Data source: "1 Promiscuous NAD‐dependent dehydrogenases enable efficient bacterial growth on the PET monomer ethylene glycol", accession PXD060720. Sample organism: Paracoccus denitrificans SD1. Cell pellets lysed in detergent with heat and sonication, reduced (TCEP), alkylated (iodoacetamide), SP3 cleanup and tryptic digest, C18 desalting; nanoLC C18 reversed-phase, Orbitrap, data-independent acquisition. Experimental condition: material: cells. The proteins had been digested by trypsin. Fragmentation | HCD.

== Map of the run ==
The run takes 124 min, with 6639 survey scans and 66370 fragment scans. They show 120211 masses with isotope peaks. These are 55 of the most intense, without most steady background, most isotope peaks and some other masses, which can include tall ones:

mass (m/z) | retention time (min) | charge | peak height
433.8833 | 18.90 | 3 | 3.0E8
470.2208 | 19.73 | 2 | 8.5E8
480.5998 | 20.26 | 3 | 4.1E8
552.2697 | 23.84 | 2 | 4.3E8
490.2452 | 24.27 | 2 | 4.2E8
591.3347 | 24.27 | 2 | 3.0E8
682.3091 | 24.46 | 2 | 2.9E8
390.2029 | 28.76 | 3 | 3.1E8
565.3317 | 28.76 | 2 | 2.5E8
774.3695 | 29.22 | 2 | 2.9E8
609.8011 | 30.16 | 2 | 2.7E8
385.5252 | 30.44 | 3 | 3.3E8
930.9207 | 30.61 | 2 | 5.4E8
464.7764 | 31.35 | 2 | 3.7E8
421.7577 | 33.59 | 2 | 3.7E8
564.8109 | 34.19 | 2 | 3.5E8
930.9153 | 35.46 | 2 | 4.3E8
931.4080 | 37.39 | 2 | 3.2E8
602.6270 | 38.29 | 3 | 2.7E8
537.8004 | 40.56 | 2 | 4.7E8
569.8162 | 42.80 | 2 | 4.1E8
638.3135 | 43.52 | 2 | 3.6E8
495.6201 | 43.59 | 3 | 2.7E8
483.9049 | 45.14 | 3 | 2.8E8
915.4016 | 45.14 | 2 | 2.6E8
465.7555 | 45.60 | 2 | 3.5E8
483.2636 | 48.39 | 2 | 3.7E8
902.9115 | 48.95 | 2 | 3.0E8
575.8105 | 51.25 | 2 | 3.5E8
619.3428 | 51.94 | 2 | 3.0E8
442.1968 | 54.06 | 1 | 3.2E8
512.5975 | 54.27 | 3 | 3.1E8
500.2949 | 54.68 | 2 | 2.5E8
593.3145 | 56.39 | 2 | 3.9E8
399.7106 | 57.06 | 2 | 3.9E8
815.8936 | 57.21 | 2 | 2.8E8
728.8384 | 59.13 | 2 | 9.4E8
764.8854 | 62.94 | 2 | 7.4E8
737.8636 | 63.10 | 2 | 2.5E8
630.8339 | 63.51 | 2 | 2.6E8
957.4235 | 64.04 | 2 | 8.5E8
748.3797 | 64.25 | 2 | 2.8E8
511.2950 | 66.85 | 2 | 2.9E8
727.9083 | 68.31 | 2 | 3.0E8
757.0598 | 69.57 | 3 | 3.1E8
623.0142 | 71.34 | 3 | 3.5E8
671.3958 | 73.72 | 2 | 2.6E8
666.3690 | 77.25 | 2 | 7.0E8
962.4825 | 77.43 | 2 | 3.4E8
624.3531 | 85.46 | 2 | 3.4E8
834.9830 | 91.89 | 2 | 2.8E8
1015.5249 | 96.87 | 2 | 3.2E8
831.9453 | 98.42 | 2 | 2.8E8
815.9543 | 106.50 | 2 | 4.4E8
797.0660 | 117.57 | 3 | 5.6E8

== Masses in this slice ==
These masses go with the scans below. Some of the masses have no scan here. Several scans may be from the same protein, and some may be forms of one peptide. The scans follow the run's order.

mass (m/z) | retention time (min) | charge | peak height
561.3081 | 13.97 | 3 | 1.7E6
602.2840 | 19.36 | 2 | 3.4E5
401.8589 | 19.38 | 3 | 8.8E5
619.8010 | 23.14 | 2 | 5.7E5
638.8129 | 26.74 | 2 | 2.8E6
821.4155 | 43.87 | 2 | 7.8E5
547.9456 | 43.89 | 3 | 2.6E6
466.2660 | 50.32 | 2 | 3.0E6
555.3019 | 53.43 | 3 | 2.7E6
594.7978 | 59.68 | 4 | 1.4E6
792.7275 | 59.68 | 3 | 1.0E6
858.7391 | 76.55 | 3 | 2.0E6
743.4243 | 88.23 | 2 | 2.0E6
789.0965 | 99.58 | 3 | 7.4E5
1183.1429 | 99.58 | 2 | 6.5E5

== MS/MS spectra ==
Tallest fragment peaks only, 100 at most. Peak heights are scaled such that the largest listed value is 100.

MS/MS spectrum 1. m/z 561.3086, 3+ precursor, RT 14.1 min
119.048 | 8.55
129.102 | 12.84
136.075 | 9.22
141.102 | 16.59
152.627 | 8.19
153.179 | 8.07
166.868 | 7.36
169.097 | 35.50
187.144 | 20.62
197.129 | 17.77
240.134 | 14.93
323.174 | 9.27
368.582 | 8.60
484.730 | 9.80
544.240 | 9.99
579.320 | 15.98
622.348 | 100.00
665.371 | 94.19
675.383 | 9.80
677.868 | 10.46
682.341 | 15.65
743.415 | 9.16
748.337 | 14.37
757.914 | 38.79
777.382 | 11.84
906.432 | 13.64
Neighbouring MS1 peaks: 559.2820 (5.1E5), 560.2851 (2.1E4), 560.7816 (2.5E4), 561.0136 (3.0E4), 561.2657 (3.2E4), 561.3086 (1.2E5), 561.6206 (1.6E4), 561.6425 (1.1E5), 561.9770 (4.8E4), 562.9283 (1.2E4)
Fragment assignments: nothing assigned
Potential peptides: no reliable match

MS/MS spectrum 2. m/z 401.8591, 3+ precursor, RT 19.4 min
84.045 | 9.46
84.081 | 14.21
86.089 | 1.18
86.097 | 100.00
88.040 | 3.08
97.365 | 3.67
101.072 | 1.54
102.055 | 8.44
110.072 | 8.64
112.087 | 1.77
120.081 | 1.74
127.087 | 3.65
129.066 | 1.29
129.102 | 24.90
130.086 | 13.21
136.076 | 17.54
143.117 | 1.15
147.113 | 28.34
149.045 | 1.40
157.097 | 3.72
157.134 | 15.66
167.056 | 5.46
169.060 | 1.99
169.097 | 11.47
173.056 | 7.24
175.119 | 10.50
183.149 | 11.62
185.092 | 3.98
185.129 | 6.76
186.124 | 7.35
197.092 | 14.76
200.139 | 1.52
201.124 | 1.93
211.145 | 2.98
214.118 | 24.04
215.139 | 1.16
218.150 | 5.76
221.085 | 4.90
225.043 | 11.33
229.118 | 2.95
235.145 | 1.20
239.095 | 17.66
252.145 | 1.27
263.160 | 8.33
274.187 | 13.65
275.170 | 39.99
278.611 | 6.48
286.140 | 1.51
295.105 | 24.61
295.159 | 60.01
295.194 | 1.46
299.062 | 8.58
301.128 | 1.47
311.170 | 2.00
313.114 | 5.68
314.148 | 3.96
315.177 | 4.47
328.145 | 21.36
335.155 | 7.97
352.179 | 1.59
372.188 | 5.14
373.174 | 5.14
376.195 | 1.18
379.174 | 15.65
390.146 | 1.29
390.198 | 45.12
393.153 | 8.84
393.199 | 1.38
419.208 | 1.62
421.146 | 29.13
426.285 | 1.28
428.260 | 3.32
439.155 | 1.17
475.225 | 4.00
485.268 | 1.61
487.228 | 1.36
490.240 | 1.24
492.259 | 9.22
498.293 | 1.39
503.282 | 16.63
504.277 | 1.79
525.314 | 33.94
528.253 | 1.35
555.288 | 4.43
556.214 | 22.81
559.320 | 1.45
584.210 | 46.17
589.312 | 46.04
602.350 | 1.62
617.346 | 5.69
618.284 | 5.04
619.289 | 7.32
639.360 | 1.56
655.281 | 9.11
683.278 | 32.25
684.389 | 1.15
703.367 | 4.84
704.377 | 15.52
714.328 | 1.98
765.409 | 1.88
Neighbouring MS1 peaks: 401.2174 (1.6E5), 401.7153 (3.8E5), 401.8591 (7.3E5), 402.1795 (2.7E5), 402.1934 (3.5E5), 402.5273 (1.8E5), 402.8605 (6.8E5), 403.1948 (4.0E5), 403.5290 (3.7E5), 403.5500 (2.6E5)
Fragment assignments: 84.05 = imm E-18 | 84.08 = imm K-17 | 86.10 = imm L/I | 88.04 = imm D | 102.06 = a1 | 110.07 = imm H | 129.10 = y1-18 | 130.09 = y1-17 | 136.08 = imm Y | 147.11 = y1 | 169.06 = b2-18 | 200.14 = y2-18 | 201.12 = y2-17 | 218.15 = y2 | 252.15 = y5^2 | 275.17 = y3 | 286.14 = int. IDG | 372.19 = y4-18 | 373.17 = y4-17 | 390.20 = y4 | 421.15 = b4-18 | 439.16 = b4 | 485.27 = y5-18 | 503.28 = y5 | 584.21 = b5-18 | 602.35 = y6 | 683.28 = b6-18 | 765.41 = y7
Potential peptides:
1) EGDHYVIDGAK (very strong)
Source protein: 3-sulfinopropanoyl-CoA desulfinase (Pden_2906, A1B646)
Apparently also in the isolation window: VNPIGM[Oxidation]R/2 at m/z 401.72, with 175.12 = y1 | 214.12 = b2 | 311.17 = b3 | 379.17 = y3 | 492.26 = y4 | 589.31 = y5

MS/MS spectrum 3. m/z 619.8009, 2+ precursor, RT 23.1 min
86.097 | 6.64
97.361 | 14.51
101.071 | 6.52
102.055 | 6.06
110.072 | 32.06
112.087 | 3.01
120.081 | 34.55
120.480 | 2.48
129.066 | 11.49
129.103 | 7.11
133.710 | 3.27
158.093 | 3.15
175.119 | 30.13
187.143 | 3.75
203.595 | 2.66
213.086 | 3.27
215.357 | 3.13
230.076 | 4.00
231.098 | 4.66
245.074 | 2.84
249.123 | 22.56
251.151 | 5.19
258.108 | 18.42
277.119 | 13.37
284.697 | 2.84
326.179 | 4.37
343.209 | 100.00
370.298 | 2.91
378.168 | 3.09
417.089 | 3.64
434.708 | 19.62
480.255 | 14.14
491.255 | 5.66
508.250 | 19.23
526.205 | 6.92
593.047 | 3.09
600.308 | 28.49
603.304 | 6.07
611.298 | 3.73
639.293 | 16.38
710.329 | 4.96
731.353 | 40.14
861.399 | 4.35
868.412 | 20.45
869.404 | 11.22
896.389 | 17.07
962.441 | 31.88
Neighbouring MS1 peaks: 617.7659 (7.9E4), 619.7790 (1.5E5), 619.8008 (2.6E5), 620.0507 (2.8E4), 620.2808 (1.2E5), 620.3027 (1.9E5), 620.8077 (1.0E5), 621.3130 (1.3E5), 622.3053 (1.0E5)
Fragment assignments: 86.10 = imm L/I | 101.07 = a2 | 102.06 = imm E | 110.07 = imm H | 112.09 = imm R-17 | 129.07 = b2 | 158.09 = y1-17 | 175.12 = y1 | 213.09 = int. DP | 251.15 = int. LH | 258.11 = b3 | 326.18 = y3-17 | 343.21 = y3 | 434.71 = y8^2 | 480.26 = a5 | 491.26 = y9^2 | 508.25 = b5 | 600.31 = y6 | 611.30 = a6 | 639.29 = b6 | 710.33 = b7 | 731.35 = y7 | 868.41 = y8 | 896.39 = b9
Potential peptides:
1) GAELHMAADPAR (very strong)
Source protein: tRNA-specific 2-thiouridylase MnmA (mnmA, A1B9H0)

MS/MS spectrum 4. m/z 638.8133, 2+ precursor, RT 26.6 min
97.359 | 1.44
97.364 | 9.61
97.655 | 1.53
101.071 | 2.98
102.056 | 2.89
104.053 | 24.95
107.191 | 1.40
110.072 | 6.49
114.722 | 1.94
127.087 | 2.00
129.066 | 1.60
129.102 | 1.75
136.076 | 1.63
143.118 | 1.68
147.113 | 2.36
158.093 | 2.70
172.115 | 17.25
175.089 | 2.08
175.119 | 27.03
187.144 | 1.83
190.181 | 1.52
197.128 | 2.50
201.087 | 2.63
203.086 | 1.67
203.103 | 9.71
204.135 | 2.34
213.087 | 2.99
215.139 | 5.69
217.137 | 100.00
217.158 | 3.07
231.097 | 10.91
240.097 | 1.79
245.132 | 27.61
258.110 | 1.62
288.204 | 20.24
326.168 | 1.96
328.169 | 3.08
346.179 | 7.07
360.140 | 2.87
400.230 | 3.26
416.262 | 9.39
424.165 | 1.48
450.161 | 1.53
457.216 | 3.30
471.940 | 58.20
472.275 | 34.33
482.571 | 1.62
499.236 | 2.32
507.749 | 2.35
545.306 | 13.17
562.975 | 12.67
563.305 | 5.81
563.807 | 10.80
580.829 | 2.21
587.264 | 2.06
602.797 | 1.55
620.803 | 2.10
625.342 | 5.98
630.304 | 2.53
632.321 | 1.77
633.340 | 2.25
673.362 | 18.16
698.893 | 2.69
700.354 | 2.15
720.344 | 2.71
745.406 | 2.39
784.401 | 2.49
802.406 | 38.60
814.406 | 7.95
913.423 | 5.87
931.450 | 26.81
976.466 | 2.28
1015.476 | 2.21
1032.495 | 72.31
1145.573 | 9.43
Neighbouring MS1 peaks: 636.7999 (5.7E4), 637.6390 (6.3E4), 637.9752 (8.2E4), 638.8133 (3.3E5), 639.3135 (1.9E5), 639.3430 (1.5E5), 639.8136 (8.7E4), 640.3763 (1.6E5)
Fragment assignments: 101.07 = imm Q | 102.06 = imm E | 104.05 = imm M | 158.09 = y1-17 | 175.12 = y1 | 187.14 = int. LT-28 | 197.13 = int. LT-18 | 203.10 = int. TE-28 | 213.09 = int. TE-18 | 215.14 = int. LT | 217.14 = a2 | 231.10 = int. TE | 240.10 = int. EQ-18 | 245.13 = b2 | 258.11 = int. EQ | 288.20 = y2 | 328.17 = b3-18 | 346.18 = b3 | 360.14 = int. TEE | 416.26 = y3 | 457.22 = b4-18 | 507.75 = y8-18^2 | 545.31 = y4 | 630.30 = p-17^2 | 673.36 = y5 | 784.40 = y6-18 | 802.41 = y6 | 931.45 = y7 | 1015.48 = y8-17 | 1032.50 = y8 | 1145.57 = y9
Potential peptides:
1) MLTEEQEQIR (very strong)
Source protein: 3-sulfinopropanoyl-CoA desulfinase (Pden_2906, A1B646)

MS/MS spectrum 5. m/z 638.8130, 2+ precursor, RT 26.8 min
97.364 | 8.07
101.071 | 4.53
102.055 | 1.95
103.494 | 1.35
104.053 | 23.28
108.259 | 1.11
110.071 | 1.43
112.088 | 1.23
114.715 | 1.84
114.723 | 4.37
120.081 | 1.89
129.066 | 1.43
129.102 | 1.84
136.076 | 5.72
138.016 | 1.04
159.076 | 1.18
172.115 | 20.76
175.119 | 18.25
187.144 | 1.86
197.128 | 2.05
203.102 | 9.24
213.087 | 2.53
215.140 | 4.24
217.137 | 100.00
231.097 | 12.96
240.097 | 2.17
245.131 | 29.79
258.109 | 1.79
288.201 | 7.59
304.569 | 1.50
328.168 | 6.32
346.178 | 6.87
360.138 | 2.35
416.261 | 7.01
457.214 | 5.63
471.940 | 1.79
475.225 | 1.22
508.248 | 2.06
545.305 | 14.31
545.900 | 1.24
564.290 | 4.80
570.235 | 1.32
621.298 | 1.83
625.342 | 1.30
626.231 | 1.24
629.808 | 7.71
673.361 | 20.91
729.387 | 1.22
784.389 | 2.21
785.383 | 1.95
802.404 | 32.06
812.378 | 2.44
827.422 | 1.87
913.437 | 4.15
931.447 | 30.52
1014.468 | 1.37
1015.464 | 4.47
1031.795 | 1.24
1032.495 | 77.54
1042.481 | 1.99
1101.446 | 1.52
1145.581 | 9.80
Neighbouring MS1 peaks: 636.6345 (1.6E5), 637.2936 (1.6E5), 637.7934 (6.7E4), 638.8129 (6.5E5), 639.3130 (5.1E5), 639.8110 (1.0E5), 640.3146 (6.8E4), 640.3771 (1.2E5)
Same precursor as scan 4 and at about the same time. Shared peaks include scan 4's y2, y3, y4, y5, y6, y7, y8 and y9.
Fragment assignments: 101.07 = imm Q | 102.06 = imm E | 104.05 = imm M | 112.09 = imm R-17 | 175.12 = y1 | 187.14 = int. LT-28 | 197.13 = int. LT-18 | 203.10 = int. TE-28 | 213.09 = int. TE-18 | 215.14 = int. LT | 217.14 = a2 | 231.10 = int. TE | 240.10 = int. EQ-18 | 245.13 = b2 | 258.11 = int. EQ | 288.20 = y2 | 328.17 = b3-18 | 346.18 = b3 | 360.14 = int. TEE | 416.26 = y3 | 457.21 = b4-18 | 475.23 = b4 | 545.31 = y4 | 564.29 = y9-18^2 | 629.81 = p-18^2 | 673.36 = y5 | 784.39 = y6-18 | 785.38 = y6-17 | 802.40 = y6 | 913.44 = y7-18 | 931.45 = y7 | 1015.46 = y8-17 | 1032.50 = y8 | 1145.58 = y9
Potential peptides:
1) MLTEEQEQIR (very strong)
Source protein: 3-sulfinopropanoyl-CoA desulfinase (Pden_2906, A1B646)

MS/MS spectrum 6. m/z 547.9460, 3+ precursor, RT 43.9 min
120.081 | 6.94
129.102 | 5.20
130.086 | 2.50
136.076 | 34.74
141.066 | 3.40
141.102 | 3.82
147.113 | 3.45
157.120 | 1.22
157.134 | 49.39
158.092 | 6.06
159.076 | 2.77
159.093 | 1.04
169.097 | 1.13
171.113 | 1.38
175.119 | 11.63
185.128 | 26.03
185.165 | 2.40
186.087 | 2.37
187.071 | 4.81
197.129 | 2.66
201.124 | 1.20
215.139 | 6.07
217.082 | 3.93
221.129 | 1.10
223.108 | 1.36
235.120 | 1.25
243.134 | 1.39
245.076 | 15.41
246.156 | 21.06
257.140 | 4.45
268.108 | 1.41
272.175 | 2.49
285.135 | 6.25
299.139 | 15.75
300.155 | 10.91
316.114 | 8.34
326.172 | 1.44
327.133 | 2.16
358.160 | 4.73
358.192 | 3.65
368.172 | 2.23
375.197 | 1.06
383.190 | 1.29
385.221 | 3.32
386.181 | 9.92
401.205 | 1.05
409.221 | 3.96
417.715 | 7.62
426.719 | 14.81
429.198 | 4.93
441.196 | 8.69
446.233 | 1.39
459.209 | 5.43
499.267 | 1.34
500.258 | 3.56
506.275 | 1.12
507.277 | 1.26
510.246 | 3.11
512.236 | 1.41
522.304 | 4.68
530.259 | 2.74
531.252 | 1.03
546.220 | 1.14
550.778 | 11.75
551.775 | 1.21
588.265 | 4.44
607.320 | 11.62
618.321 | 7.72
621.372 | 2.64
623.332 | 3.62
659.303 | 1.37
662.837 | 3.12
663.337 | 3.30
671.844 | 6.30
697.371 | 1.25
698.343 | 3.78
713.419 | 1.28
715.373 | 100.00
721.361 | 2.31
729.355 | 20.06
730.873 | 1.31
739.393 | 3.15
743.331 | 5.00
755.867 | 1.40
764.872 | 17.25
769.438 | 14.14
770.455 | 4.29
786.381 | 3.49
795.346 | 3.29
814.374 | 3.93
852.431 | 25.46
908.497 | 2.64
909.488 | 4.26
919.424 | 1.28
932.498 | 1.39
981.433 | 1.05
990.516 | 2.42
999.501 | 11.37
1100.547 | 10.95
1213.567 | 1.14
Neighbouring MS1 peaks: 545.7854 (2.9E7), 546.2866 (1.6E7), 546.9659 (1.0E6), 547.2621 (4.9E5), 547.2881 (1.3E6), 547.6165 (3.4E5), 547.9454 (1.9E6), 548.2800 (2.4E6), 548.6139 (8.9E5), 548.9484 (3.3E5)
Fragment assignments: 120.08 = imm F | 141.10 = int. PA-28 | 157.13 = a2 | 158.09 = y1-17 | 159.08 = int. AD-28 | 159.09 = y1-17 13C | 169.10 = int. PA | 175.12 = y1 | 185.13 = b2 | 187.07 = int. AD | 197.13 = int. IT-18 | 215.14 = int. IT | 217.08 = int. DE-28 | 235.12 = int. HP | 243.13 = int. EI | 245.08 = int. DE | 246.16 = y2 | 257.14 = int. FH-28 | 285.14 = int. FH | 300.16 = b3 | 316.11 = int. ADE | 358.16 = int. DEI | 358.19 = y7^2 | 368.17 = int. TFH-18 | 375.20 = y3 | 386.18 = int. TFH | 401.21 = a4 | 417.72 = y8-18^2 | 426.72 = y8^2 | 429.20 = b4 | 446.23 = y4 | 459.21 = int. DEIT | 499.27 = int. ITFH | 500.26 = y9^2 | 530.26 = y5-17 | 550.78 = y10^2 | 607.32 = y11^2 | 618.32 = y6 | 662.84 = y12-18^2 | 663.34 = y12-18^2 13C | 671.84 = y12^2 | 698.34 = y7-17 | 715.37 = y7 | 729.36 = y13^2 | 755.87 = y14-18^2 | 764.87 = y14^2 | 852.43 = y8 | 999.50 = y9 | 1100.55 = y10
Potential peptides:
1) LADEITFHPATAEAR (very strong)
Source protein: Flavin reductase domain protein, FMN-binding protein (Pden_2689, A1B5I2)
Apparently also in the isolation window: YSQRPTDATVIFSR/3 at m/z 547.62, with 409.22 = y3 | 522.30 = y4 | 621.37 = y5 | 919.42 = b8

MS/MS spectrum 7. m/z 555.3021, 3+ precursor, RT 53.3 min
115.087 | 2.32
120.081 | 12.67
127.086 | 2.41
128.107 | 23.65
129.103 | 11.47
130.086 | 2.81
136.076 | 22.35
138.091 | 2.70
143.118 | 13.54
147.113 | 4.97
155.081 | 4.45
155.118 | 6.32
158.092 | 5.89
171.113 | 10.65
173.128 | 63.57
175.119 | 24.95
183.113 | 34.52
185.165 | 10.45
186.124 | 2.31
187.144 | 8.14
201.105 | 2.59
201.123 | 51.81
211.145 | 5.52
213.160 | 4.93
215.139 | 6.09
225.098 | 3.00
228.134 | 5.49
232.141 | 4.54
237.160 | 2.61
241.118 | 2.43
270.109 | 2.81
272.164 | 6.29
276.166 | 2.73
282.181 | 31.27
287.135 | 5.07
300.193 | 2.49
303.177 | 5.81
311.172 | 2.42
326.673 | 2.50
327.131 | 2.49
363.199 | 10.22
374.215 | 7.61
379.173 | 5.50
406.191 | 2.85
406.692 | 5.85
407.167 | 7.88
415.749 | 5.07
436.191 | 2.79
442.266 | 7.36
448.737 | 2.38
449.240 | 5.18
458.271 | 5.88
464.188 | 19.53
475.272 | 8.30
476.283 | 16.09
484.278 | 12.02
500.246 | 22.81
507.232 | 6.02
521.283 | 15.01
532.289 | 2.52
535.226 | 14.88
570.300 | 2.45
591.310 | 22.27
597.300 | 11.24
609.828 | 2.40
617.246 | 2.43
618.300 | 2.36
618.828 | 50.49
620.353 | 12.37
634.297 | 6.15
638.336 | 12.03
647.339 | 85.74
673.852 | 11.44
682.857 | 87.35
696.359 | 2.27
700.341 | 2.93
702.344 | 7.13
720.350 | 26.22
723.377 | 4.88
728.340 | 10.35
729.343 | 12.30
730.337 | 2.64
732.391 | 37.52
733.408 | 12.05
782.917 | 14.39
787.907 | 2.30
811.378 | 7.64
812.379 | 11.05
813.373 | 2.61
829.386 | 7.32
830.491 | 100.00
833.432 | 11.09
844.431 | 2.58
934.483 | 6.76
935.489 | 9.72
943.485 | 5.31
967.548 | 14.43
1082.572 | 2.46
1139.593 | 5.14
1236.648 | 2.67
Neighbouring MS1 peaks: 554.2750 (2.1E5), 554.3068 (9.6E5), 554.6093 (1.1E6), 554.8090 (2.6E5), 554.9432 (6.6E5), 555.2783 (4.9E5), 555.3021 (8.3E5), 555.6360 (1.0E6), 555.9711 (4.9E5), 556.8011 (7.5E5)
Fragment assignments: 120.08 = imm F | 127.09 = int. GP-28 | 143.12 = int. VA-28 | 155.08 = int. GP | 158.09 = y1-17 | 171.11 = int. VA | 173.13 = a2 | 175.12 = y1 | 183.11 = b2-18 | 185.17 = int. LV-28 | 201.12 = b2 | 211.15 = int. PL | 213.16 = int. LV | 228.13 = int. VAG | 232.14 = y2 | 270.11 = int. PGD | 282.18 = b3-18 | 300.19 = b3 | 303.18 = y3 | 327.13 = int. GPGD | 374.22 = y4 | 407.17 = int. PGDH | 415.75 = y8^2 | 484.28 = y9^2 | 521.28 = y5 | 570.30 = y11^2 | 609.83 = y12-18^2 | 618.83 = y12^2 | 620.35 = y6 | 638.34 = y13-18^2 | 647.34 = y13^2 | 673.85 = y14-18^2 | 682.86 = y14^2 | 732.39 = y15^2 | 782.92 = y16^2 | 830.49 = y8 | 967.55 = y9 | 1082.57 = y10 | 1139.59 = y11 | 1236.65 = y12
Potential peptides:
1) VTVAGPGDHPLVFAAGR (very strong)
Source protein: Flavin reductase domain protein, FMN-binding protein (Pden_2689, A1B5I2)
Apparently also in the isolation window: LRDDPMTLEDLSTR/3 at m/z 554.61, with 276.17 = y2 | 363.20 = y3 | 476.28 = y4 | 500.25 = b4 | 591.31 = y5 | 597.30 = b5 | 720.35 = y6 | 728.34 = b6 | 829.39 = b7 | 833.43 = y7 | 934.48 = y8

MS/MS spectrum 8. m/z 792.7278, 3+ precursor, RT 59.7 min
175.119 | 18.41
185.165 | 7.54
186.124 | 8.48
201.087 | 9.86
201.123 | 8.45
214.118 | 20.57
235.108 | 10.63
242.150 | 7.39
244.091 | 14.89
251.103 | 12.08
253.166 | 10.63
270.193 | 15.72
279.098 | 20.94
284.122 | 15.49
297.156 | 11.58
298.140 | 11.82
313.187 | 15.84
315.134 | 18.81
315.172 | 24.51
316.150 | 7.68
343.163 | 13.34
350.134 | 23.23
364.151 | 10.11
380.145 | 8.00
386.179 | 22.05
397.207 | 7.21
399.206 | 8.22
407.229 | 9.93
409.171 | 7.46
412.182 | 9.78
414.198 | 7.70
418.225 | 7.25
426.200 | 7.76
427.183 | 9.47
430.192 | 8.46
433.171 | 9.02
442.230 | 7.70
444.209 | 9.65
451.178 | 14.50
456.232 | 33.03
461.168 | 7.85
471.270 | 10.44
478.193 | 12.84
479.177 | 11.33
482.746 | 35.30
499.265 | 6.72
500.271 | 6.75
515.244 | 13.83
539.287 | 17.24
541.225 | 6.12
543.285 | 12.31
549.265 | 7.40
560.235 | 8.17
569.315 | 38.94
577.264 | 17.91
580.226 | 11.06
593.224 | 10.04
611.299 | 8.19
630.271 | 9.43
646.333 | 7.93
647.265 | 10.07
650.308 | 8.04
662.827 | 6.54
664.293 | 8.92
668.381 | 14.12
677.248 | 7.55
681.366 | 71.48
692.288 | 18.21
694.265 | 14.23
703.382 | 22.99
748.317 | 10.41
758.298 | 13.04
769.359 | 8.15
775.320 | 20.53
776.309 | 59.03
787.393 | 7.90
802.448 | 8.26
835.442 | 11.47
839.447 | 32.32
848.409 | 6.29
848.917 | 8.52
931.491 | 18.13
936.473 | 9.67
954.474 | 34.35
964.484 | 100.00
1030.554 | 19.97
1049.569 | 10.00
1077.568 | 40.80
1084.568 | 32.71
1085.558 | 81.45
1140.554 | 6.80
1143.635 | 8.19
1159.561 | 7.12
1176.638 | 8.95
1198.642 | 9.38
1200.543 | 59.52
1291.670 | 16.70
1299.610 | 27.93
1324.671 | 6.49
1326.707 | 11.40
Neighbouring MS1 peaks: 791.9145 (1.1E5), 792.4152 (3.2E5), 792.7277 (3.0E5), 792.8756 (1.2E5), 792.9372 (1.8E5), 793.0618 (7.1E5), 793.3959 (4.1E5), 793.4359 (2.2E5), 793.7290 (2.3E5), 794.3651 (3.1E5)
Fragment assignments: 175.12 = y1 | 253.17 = b2-17 | 270.19 = b2 | 284.12 = int. ADP | 297.16 = int. PGAA | 397.21 = int. PGEI | 399.21 = y3 | 412.18 = int. PGAAD | 418.23 = b9^2 | 456.23 = y4 | 461.17 = int. VDMD | 482.75 = b10^2 | 539.29 = b11^2 | 569.32 = y5 | 611.30 = int. PGEIVD | 646.33 = b13^2 | 650.31 = y12^2 | 668.38 = y6 | 681.37 = b7 | 835.44 = b9 | 839.45 = y8 | 848.41 = y16^2 | 848.92 = y16^2 13C | 936.47 = y9-18 | 954.47 = y9 | 964.48 = b10 | 1049.57 = a11 | 1077.57 = b11 | 1176.64 = b12 | 1200.54 = y11 | 1291.67 = b13 | 1299.61 = y12
Potential peptides:
1) LRPGAADPGEIVDMDGNVLGSHR (very strong)
Source protein: tRNA-specific 2-thiouridylase MnmA (mnmA, A1B9H0)
Apparently also in the isolation window: LAGAELVEVPAQPYK/2 at m/z 792.93, with 242.15 = b3 | 313.19 = b4 | 407.23 = y3 | 442.23 = b5 | 802.45 = y7 | 931.49 = y8 | 1030.55 = y9 | 1143.64 = y10

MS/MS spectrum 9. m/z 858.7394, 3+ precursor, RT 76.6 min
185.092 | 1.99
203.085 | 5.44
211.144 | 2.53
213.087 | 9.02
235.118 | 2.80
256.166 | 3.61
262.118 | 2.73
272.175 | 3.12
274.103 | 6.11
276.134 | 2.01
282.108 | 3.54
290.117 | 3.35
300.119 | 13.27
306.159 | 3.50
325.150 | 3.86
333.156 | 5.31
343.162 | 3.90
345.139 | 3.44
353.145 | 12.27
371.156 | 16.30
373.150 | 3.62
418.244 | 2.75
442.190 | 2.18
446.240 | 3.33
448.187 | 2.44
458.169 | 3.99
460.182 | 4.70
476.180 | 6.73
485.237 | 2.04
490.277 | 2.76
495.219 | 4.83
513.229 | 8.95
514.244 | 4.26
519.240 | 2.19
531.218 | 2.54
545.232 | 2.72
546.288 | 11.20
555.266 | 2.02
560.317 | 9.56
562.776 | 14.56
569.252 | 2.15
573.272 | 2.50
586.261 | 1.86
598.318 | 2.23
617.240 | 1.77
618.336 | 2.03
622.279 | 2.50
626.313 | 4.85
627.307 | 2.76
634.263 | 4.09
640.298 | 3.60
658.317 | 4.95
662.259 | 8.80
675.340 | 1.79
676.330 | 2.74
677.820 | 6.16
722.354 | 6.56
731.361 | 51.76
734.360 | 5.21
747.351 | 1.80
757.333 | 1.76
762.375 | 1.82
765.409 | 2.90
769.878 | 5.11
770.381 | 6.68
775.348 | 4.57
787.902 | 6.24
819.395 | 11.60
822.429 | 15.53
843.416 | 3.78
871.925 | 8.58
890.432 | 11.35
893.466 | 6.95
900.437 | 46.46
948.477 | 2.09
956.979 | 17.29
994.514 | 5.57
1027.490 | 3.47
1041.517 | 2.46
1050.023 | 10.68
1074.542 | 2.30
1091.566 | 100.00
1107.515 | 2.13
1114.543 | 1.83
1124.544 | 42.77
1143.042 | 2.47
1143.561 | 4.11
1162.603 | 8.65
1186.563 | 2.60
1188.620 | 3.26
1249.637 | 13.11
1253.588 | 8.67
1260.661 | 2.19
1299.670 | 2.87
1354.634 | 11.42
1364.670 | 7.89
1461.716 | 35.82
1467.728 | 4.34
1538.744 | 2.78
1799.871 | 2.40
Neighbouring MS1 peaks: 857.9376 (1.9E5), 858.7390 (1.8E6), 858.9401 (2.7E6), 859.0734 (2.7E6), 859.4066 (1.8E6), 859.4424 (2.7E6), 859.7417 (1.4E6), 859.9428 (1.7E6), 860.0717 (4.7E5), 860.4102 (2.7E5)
Fragment assignments: 203.09 = b2 | 262.12 = int. GGF | 274.10 = int. SGE | 276.13 = int. GFA | 290.12 = b3 | 333.16 = int. GGFA | 345.14 = int. ASGE | 373.15 = int. GEW | 448.19 = a5 | 458.17 = b5-18 | 460.18 = int. SGEW | 476.18 = b5 | 514.24 = y10^2 | 560.32 = y5 | 562.78 = y11^2 | 634.26 = a6 | 658.32 = y6-17 | 662.26 = b6 | 675.34 = y6 | 677.82 = y13^2 | 734.36 = y14^2 | 747.35 = a7 | 757.33 = b7-18 | 762.38 = y7 | 769.88 = y15^2 | 770.38 = y15^2 13C | 775.35 = b7 | 819.40 = y8 | 843.42 = y16^2 | 871.93 = y17^2 | 890.43 = y9 | 900.44 = y18^2 | 956.98 = y19^2 | 1027.49 = y10 | 1050.02 = y20^2 | 1107.52 = y11-17 | 1114.54 = y21^2 | 1124.54 = y11 | 1143.04 = y22^2 | 1186.56 = y23^2 | 1253.59 = y12 | 1354.63 = y13 | 1467.73 = y14 | 1538.74 = y15 | 1799.87 = y18
Potential peptides:
1) MASGEWIGGFALTEPHAGSDASNLR (very strong)
Source protein: 3-sulfinopropanoyl-CoA desulfinase (Pden_2906, A1B646)
Apparently also in the isolation window: AAIPDSAPTAGFQALMR/2 at m/z 858.94, with 256.17 = b3 | 306.16 = y2 | 490.28 = y4 | 618.34 = y5 | 626.31 = b7 | 765.41 = y6 | 822.43 = y7 | 893.47 = y8 | 994.51 = y9 | 1091.57 = y10 | 1162.60 = y11 | 1249.64 = y12 | 1364.67 = y13 | 1461.72 = y14

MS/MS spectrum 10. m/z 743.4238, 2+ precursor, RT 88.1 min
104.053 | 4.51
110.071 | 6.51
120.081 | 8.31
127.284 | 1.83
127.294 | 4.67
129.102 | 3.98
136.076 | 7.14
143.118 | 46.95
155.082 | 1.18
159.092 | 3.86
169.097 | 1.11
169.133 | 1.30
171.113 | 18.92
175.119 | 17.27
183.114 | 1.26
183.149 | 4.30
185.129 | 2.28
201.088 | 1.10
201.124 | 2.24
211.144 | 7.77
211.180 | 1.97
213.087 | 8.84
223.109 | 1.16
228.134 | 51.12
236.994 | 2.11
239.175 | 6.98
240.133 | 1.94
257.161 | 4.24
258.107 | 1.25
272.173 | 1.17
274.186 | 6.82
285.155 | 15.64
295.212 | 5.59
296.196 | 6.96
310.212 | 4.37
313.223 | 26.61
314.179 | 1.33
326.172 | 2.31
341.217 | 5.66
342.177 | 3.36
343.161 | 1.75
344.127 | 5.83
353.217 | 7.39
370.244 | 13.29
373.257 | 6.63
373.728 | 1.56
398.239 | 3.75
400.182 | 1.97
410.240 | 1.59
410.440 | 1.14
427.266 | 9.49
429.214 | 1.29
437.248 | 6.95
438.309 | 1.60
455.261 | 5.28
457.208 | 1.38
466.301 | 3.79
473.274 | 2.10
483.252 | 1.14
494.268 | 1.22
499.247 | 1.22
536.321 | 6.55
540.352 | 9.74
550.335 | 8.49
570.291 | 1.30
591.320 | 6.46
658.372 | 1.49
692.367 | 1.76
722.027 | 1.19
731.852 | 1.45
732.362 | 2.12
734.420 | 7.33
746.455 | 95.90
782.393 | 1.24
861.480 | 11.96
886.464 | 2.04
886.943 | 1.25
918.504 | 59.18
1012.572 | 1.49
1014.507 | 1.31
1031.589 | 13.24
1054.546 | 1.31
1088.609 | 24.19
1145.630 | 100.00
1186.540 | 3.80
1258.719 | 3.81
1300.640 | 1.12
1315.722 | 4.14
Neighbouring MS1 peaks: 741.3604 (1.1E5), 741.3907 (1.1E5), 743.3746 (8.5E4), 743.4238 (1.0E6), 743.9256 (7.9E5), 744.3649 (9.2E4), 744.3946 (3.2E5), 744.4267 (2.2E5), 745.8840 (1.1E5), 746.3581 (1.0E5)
Fragment assignments: 136.08 = imm Y | 143.12 = a2 | 171.11 = b2 | 175.12 = y1 | 183.15 = int. PL-28 | 211.14 = int. PL | 213.09 = int. DP | 228.13 = b3 | 257.16 = y2-17 | 274.19 = y2 | 285.16 = int. GIGG | 313.22 = a4 | 326.17 = int. DPL | 341.22 = b4 | 343.16 = int. GLGD | 370.24 = a5 | 373.26 = y3 | 398.24 = b5 | 427.27 = a6 | 437.25 = b6-18 | 455.26 = b6 | 473.27 = int. PLYV | 536.32 = y4 | 550.34 = b7-18 | 658.37 = y13^2 | 734.42 = p-18^2 | 746.46 = y6 | 861.48 = y7 | 918.50 = y8 | 1031.59 = y9 | 1088.61 = y10 | 1145.63 = y11 | 1258.72 = y12
Potential peptides:
1) GLGIGGLGDPLYVVR (very strong)
Source protein: tRNA-specific 2-thiouridylase MnmA (mnmA, A1B9H0)
Apparently also in the isolation window: MPDLPLVYLGDNAHTPYGVR/3 at m/z 743.38, with 344.13 = b3 | 457.21 = b4 | 494.27 = y4 | 591.32 = y5 | 692.37 = y6 | 1014.51 = y9

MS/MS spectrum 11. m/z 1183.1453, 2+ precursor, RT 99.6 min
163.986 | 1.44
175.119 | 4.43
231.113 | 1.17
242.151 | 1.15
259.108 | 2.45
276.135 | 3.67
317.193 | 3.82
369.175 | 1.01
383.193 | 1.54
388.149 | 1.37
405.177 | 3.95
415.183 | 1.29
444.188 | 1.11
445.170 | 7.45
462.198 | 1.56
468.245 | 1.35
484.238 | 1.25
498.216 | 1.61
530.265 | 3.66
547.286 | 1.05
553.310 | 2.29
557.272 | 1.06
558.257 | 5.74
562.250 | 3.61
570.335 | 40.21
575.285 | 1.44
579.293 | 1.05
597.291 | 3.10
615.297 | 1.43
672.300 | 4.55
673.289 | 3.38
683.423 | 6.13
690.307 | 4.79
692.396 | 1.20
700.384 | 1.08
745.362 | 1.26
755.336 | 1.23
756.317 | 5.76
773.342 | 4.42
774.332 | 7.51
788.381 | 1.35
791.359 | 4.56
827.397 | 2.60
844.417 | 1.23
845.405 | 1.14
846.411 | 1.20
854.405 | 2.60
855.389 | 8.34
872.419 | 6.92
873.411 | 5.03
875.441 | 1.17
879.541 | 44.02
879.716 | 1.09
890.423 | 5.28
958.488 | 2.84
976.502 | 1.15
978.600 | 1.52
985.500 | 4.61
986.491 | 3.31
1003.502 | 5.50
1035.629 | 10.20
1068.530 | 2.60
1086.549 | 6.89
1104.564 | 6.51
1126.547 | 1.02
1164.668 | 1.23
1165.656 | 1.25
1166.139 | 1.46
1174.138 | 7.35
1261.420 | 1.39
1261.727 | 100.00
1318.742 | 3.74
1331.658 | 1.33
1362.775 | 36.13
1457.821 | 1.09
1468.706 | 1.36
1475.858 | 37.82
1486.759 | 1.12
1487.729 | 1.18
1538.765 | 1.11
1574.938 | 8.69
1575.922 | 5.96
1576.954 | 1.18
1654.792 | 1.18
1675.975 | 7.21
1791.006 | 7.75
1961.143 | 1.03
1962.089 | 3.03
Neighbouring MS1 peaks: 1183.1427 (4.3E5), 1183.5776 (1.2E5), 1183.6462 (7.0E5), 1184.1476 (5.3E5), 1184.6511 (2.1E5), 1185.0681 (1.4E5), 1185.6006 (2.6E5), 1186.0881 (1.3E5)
Fragment assignments: 175.12 = y1 | 242.15 = int. VAA | 259.11 = b2-17 | 276.14 = b2 | 317.19 = y3 | 383.19 = int. PEGV | 388.15 = b3-17 | 405.18 = b3 | 415.18 = int. EGLD | 444.19 = b4-18 | 445.17 = b4-17 | 462.20 = b4 | 547.29 = a5 | 553.31 = y6-17 | 557.27 = b5-18 | 558.26 = b5-17 | 570.34 = y6 | 575.29 = b5 | 672.30 = b6-18 | 673.29 = b6-17 | 683.42 = y7 | 690.31 = b6 | 773.34 = b7-18 | 774.33 = b7-17 | 791.36 = b7 | 872.42 = b8-18 | 873.41 = b8-17 | 879.54 = y9 | 890.42 = b8 | 978.60 = y10 | 985.50 = b9-18 | 986.49 = b9-17 | 1003.50 = b9 | 1035.63 = y11 | 1086.55 = b10-18 | 1104.56 = b10 | 1164.67 = y12 | 1174.14 = p-18^2 | 1261.73 = y13 | 1362.78 = y14 | 1475.86 = y15 | 1486.76 = b14 | 1574.94 = y16 | 1675.98 = y17 | 1791.01 = y18
Potential peptides:
1) QFEGLDTVLTPEGVPVIPGVAAR (very strong)
Source protein: Flavin reductase domain protein, FMN-binding protein (Pden_2689, A1B5I2)

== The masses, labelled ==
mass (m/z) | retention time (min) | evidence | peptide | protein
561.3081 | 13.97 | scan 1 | not assigned | -
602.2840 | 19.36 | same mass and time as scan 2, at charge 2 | EGDHYVIDGAK | 3-sulfinopropanoyl-CoA desulfinase (A1B646)
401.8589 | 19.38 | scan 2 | EGDHYVIDGAK | 3-sulfinopropanoyl-CoA desulfinase (A1B646)
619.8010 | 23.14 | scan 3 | GAELHMAADPAR | mnmA
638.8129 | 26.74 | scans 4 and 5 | MLTEEQEQIR | 3-sulfinopropanoyl-CoA desulfinase (A1B646)
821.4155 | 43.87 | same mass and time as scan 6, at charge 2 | LADEITFHPATAEAR | Flavin reductase domain protein, FMN-binding protein (A1B5I2)
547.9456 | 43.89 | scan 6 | LADEITFHPATAEAR | Flavin reductase domain protein, FMN-binding protein (A1B5I2)
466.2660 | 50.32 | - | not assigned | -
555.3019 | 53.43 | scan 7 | VTVAGPGDHPLVFAAGR | Flavin reductase domain protein, FMN-binding protein (A1B5I2)
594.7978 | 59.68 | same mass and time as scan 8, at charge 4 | LRPGAADPGEIVDMDGNVLGSHR | mnmA
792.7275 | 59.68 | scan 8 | LRPGAADPGEIVDMDGNVLGSHR | mnmA
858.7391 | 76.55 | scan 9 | MASGEWIGGFALTEPHAGSDASNLR | 3-sulfinopropanoyl-CoA desulfinase (A1B646)
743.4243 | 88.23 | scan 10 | GLGIGGLGDPLYVVR | mnmA
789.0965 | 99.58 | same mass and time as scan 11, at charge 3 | QFEGLDTVLTPEGVPVIPGVAAR | Flavin reductase domain protein, FMN-binding protein (A1B5I2)
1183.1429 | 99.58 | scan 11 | QFEGLDTVLTPEGVPVIPGVAAR | Flavin reductase domain protein, FMN-binding protein (A1B5I2)

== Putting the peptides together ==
- Scans 2, 4, 5 and 9: 3 peptides of 3-sulfinopropanoyl-CoA desulfinase (Pden_2906, A1B646). These scans cover residues 2-11, 112-136 and 142-152 of its 375 residues.
- Scans 3, 8 and 10: 3 peptides of tRNA-specific 2-thiouridylase MnmA (mnmA, A1B9H0). These scans cover residues 163-174, 239-261 and 273-287 of its 389 residues.
- Scans 6, 7 and 11: 3 peptides of Flavin reductase domain protein, FMN-binding protein (Pden_2689, A1B5I2). These scans cover residues 12-26, 110-132 and 156-172 of its 181 residues.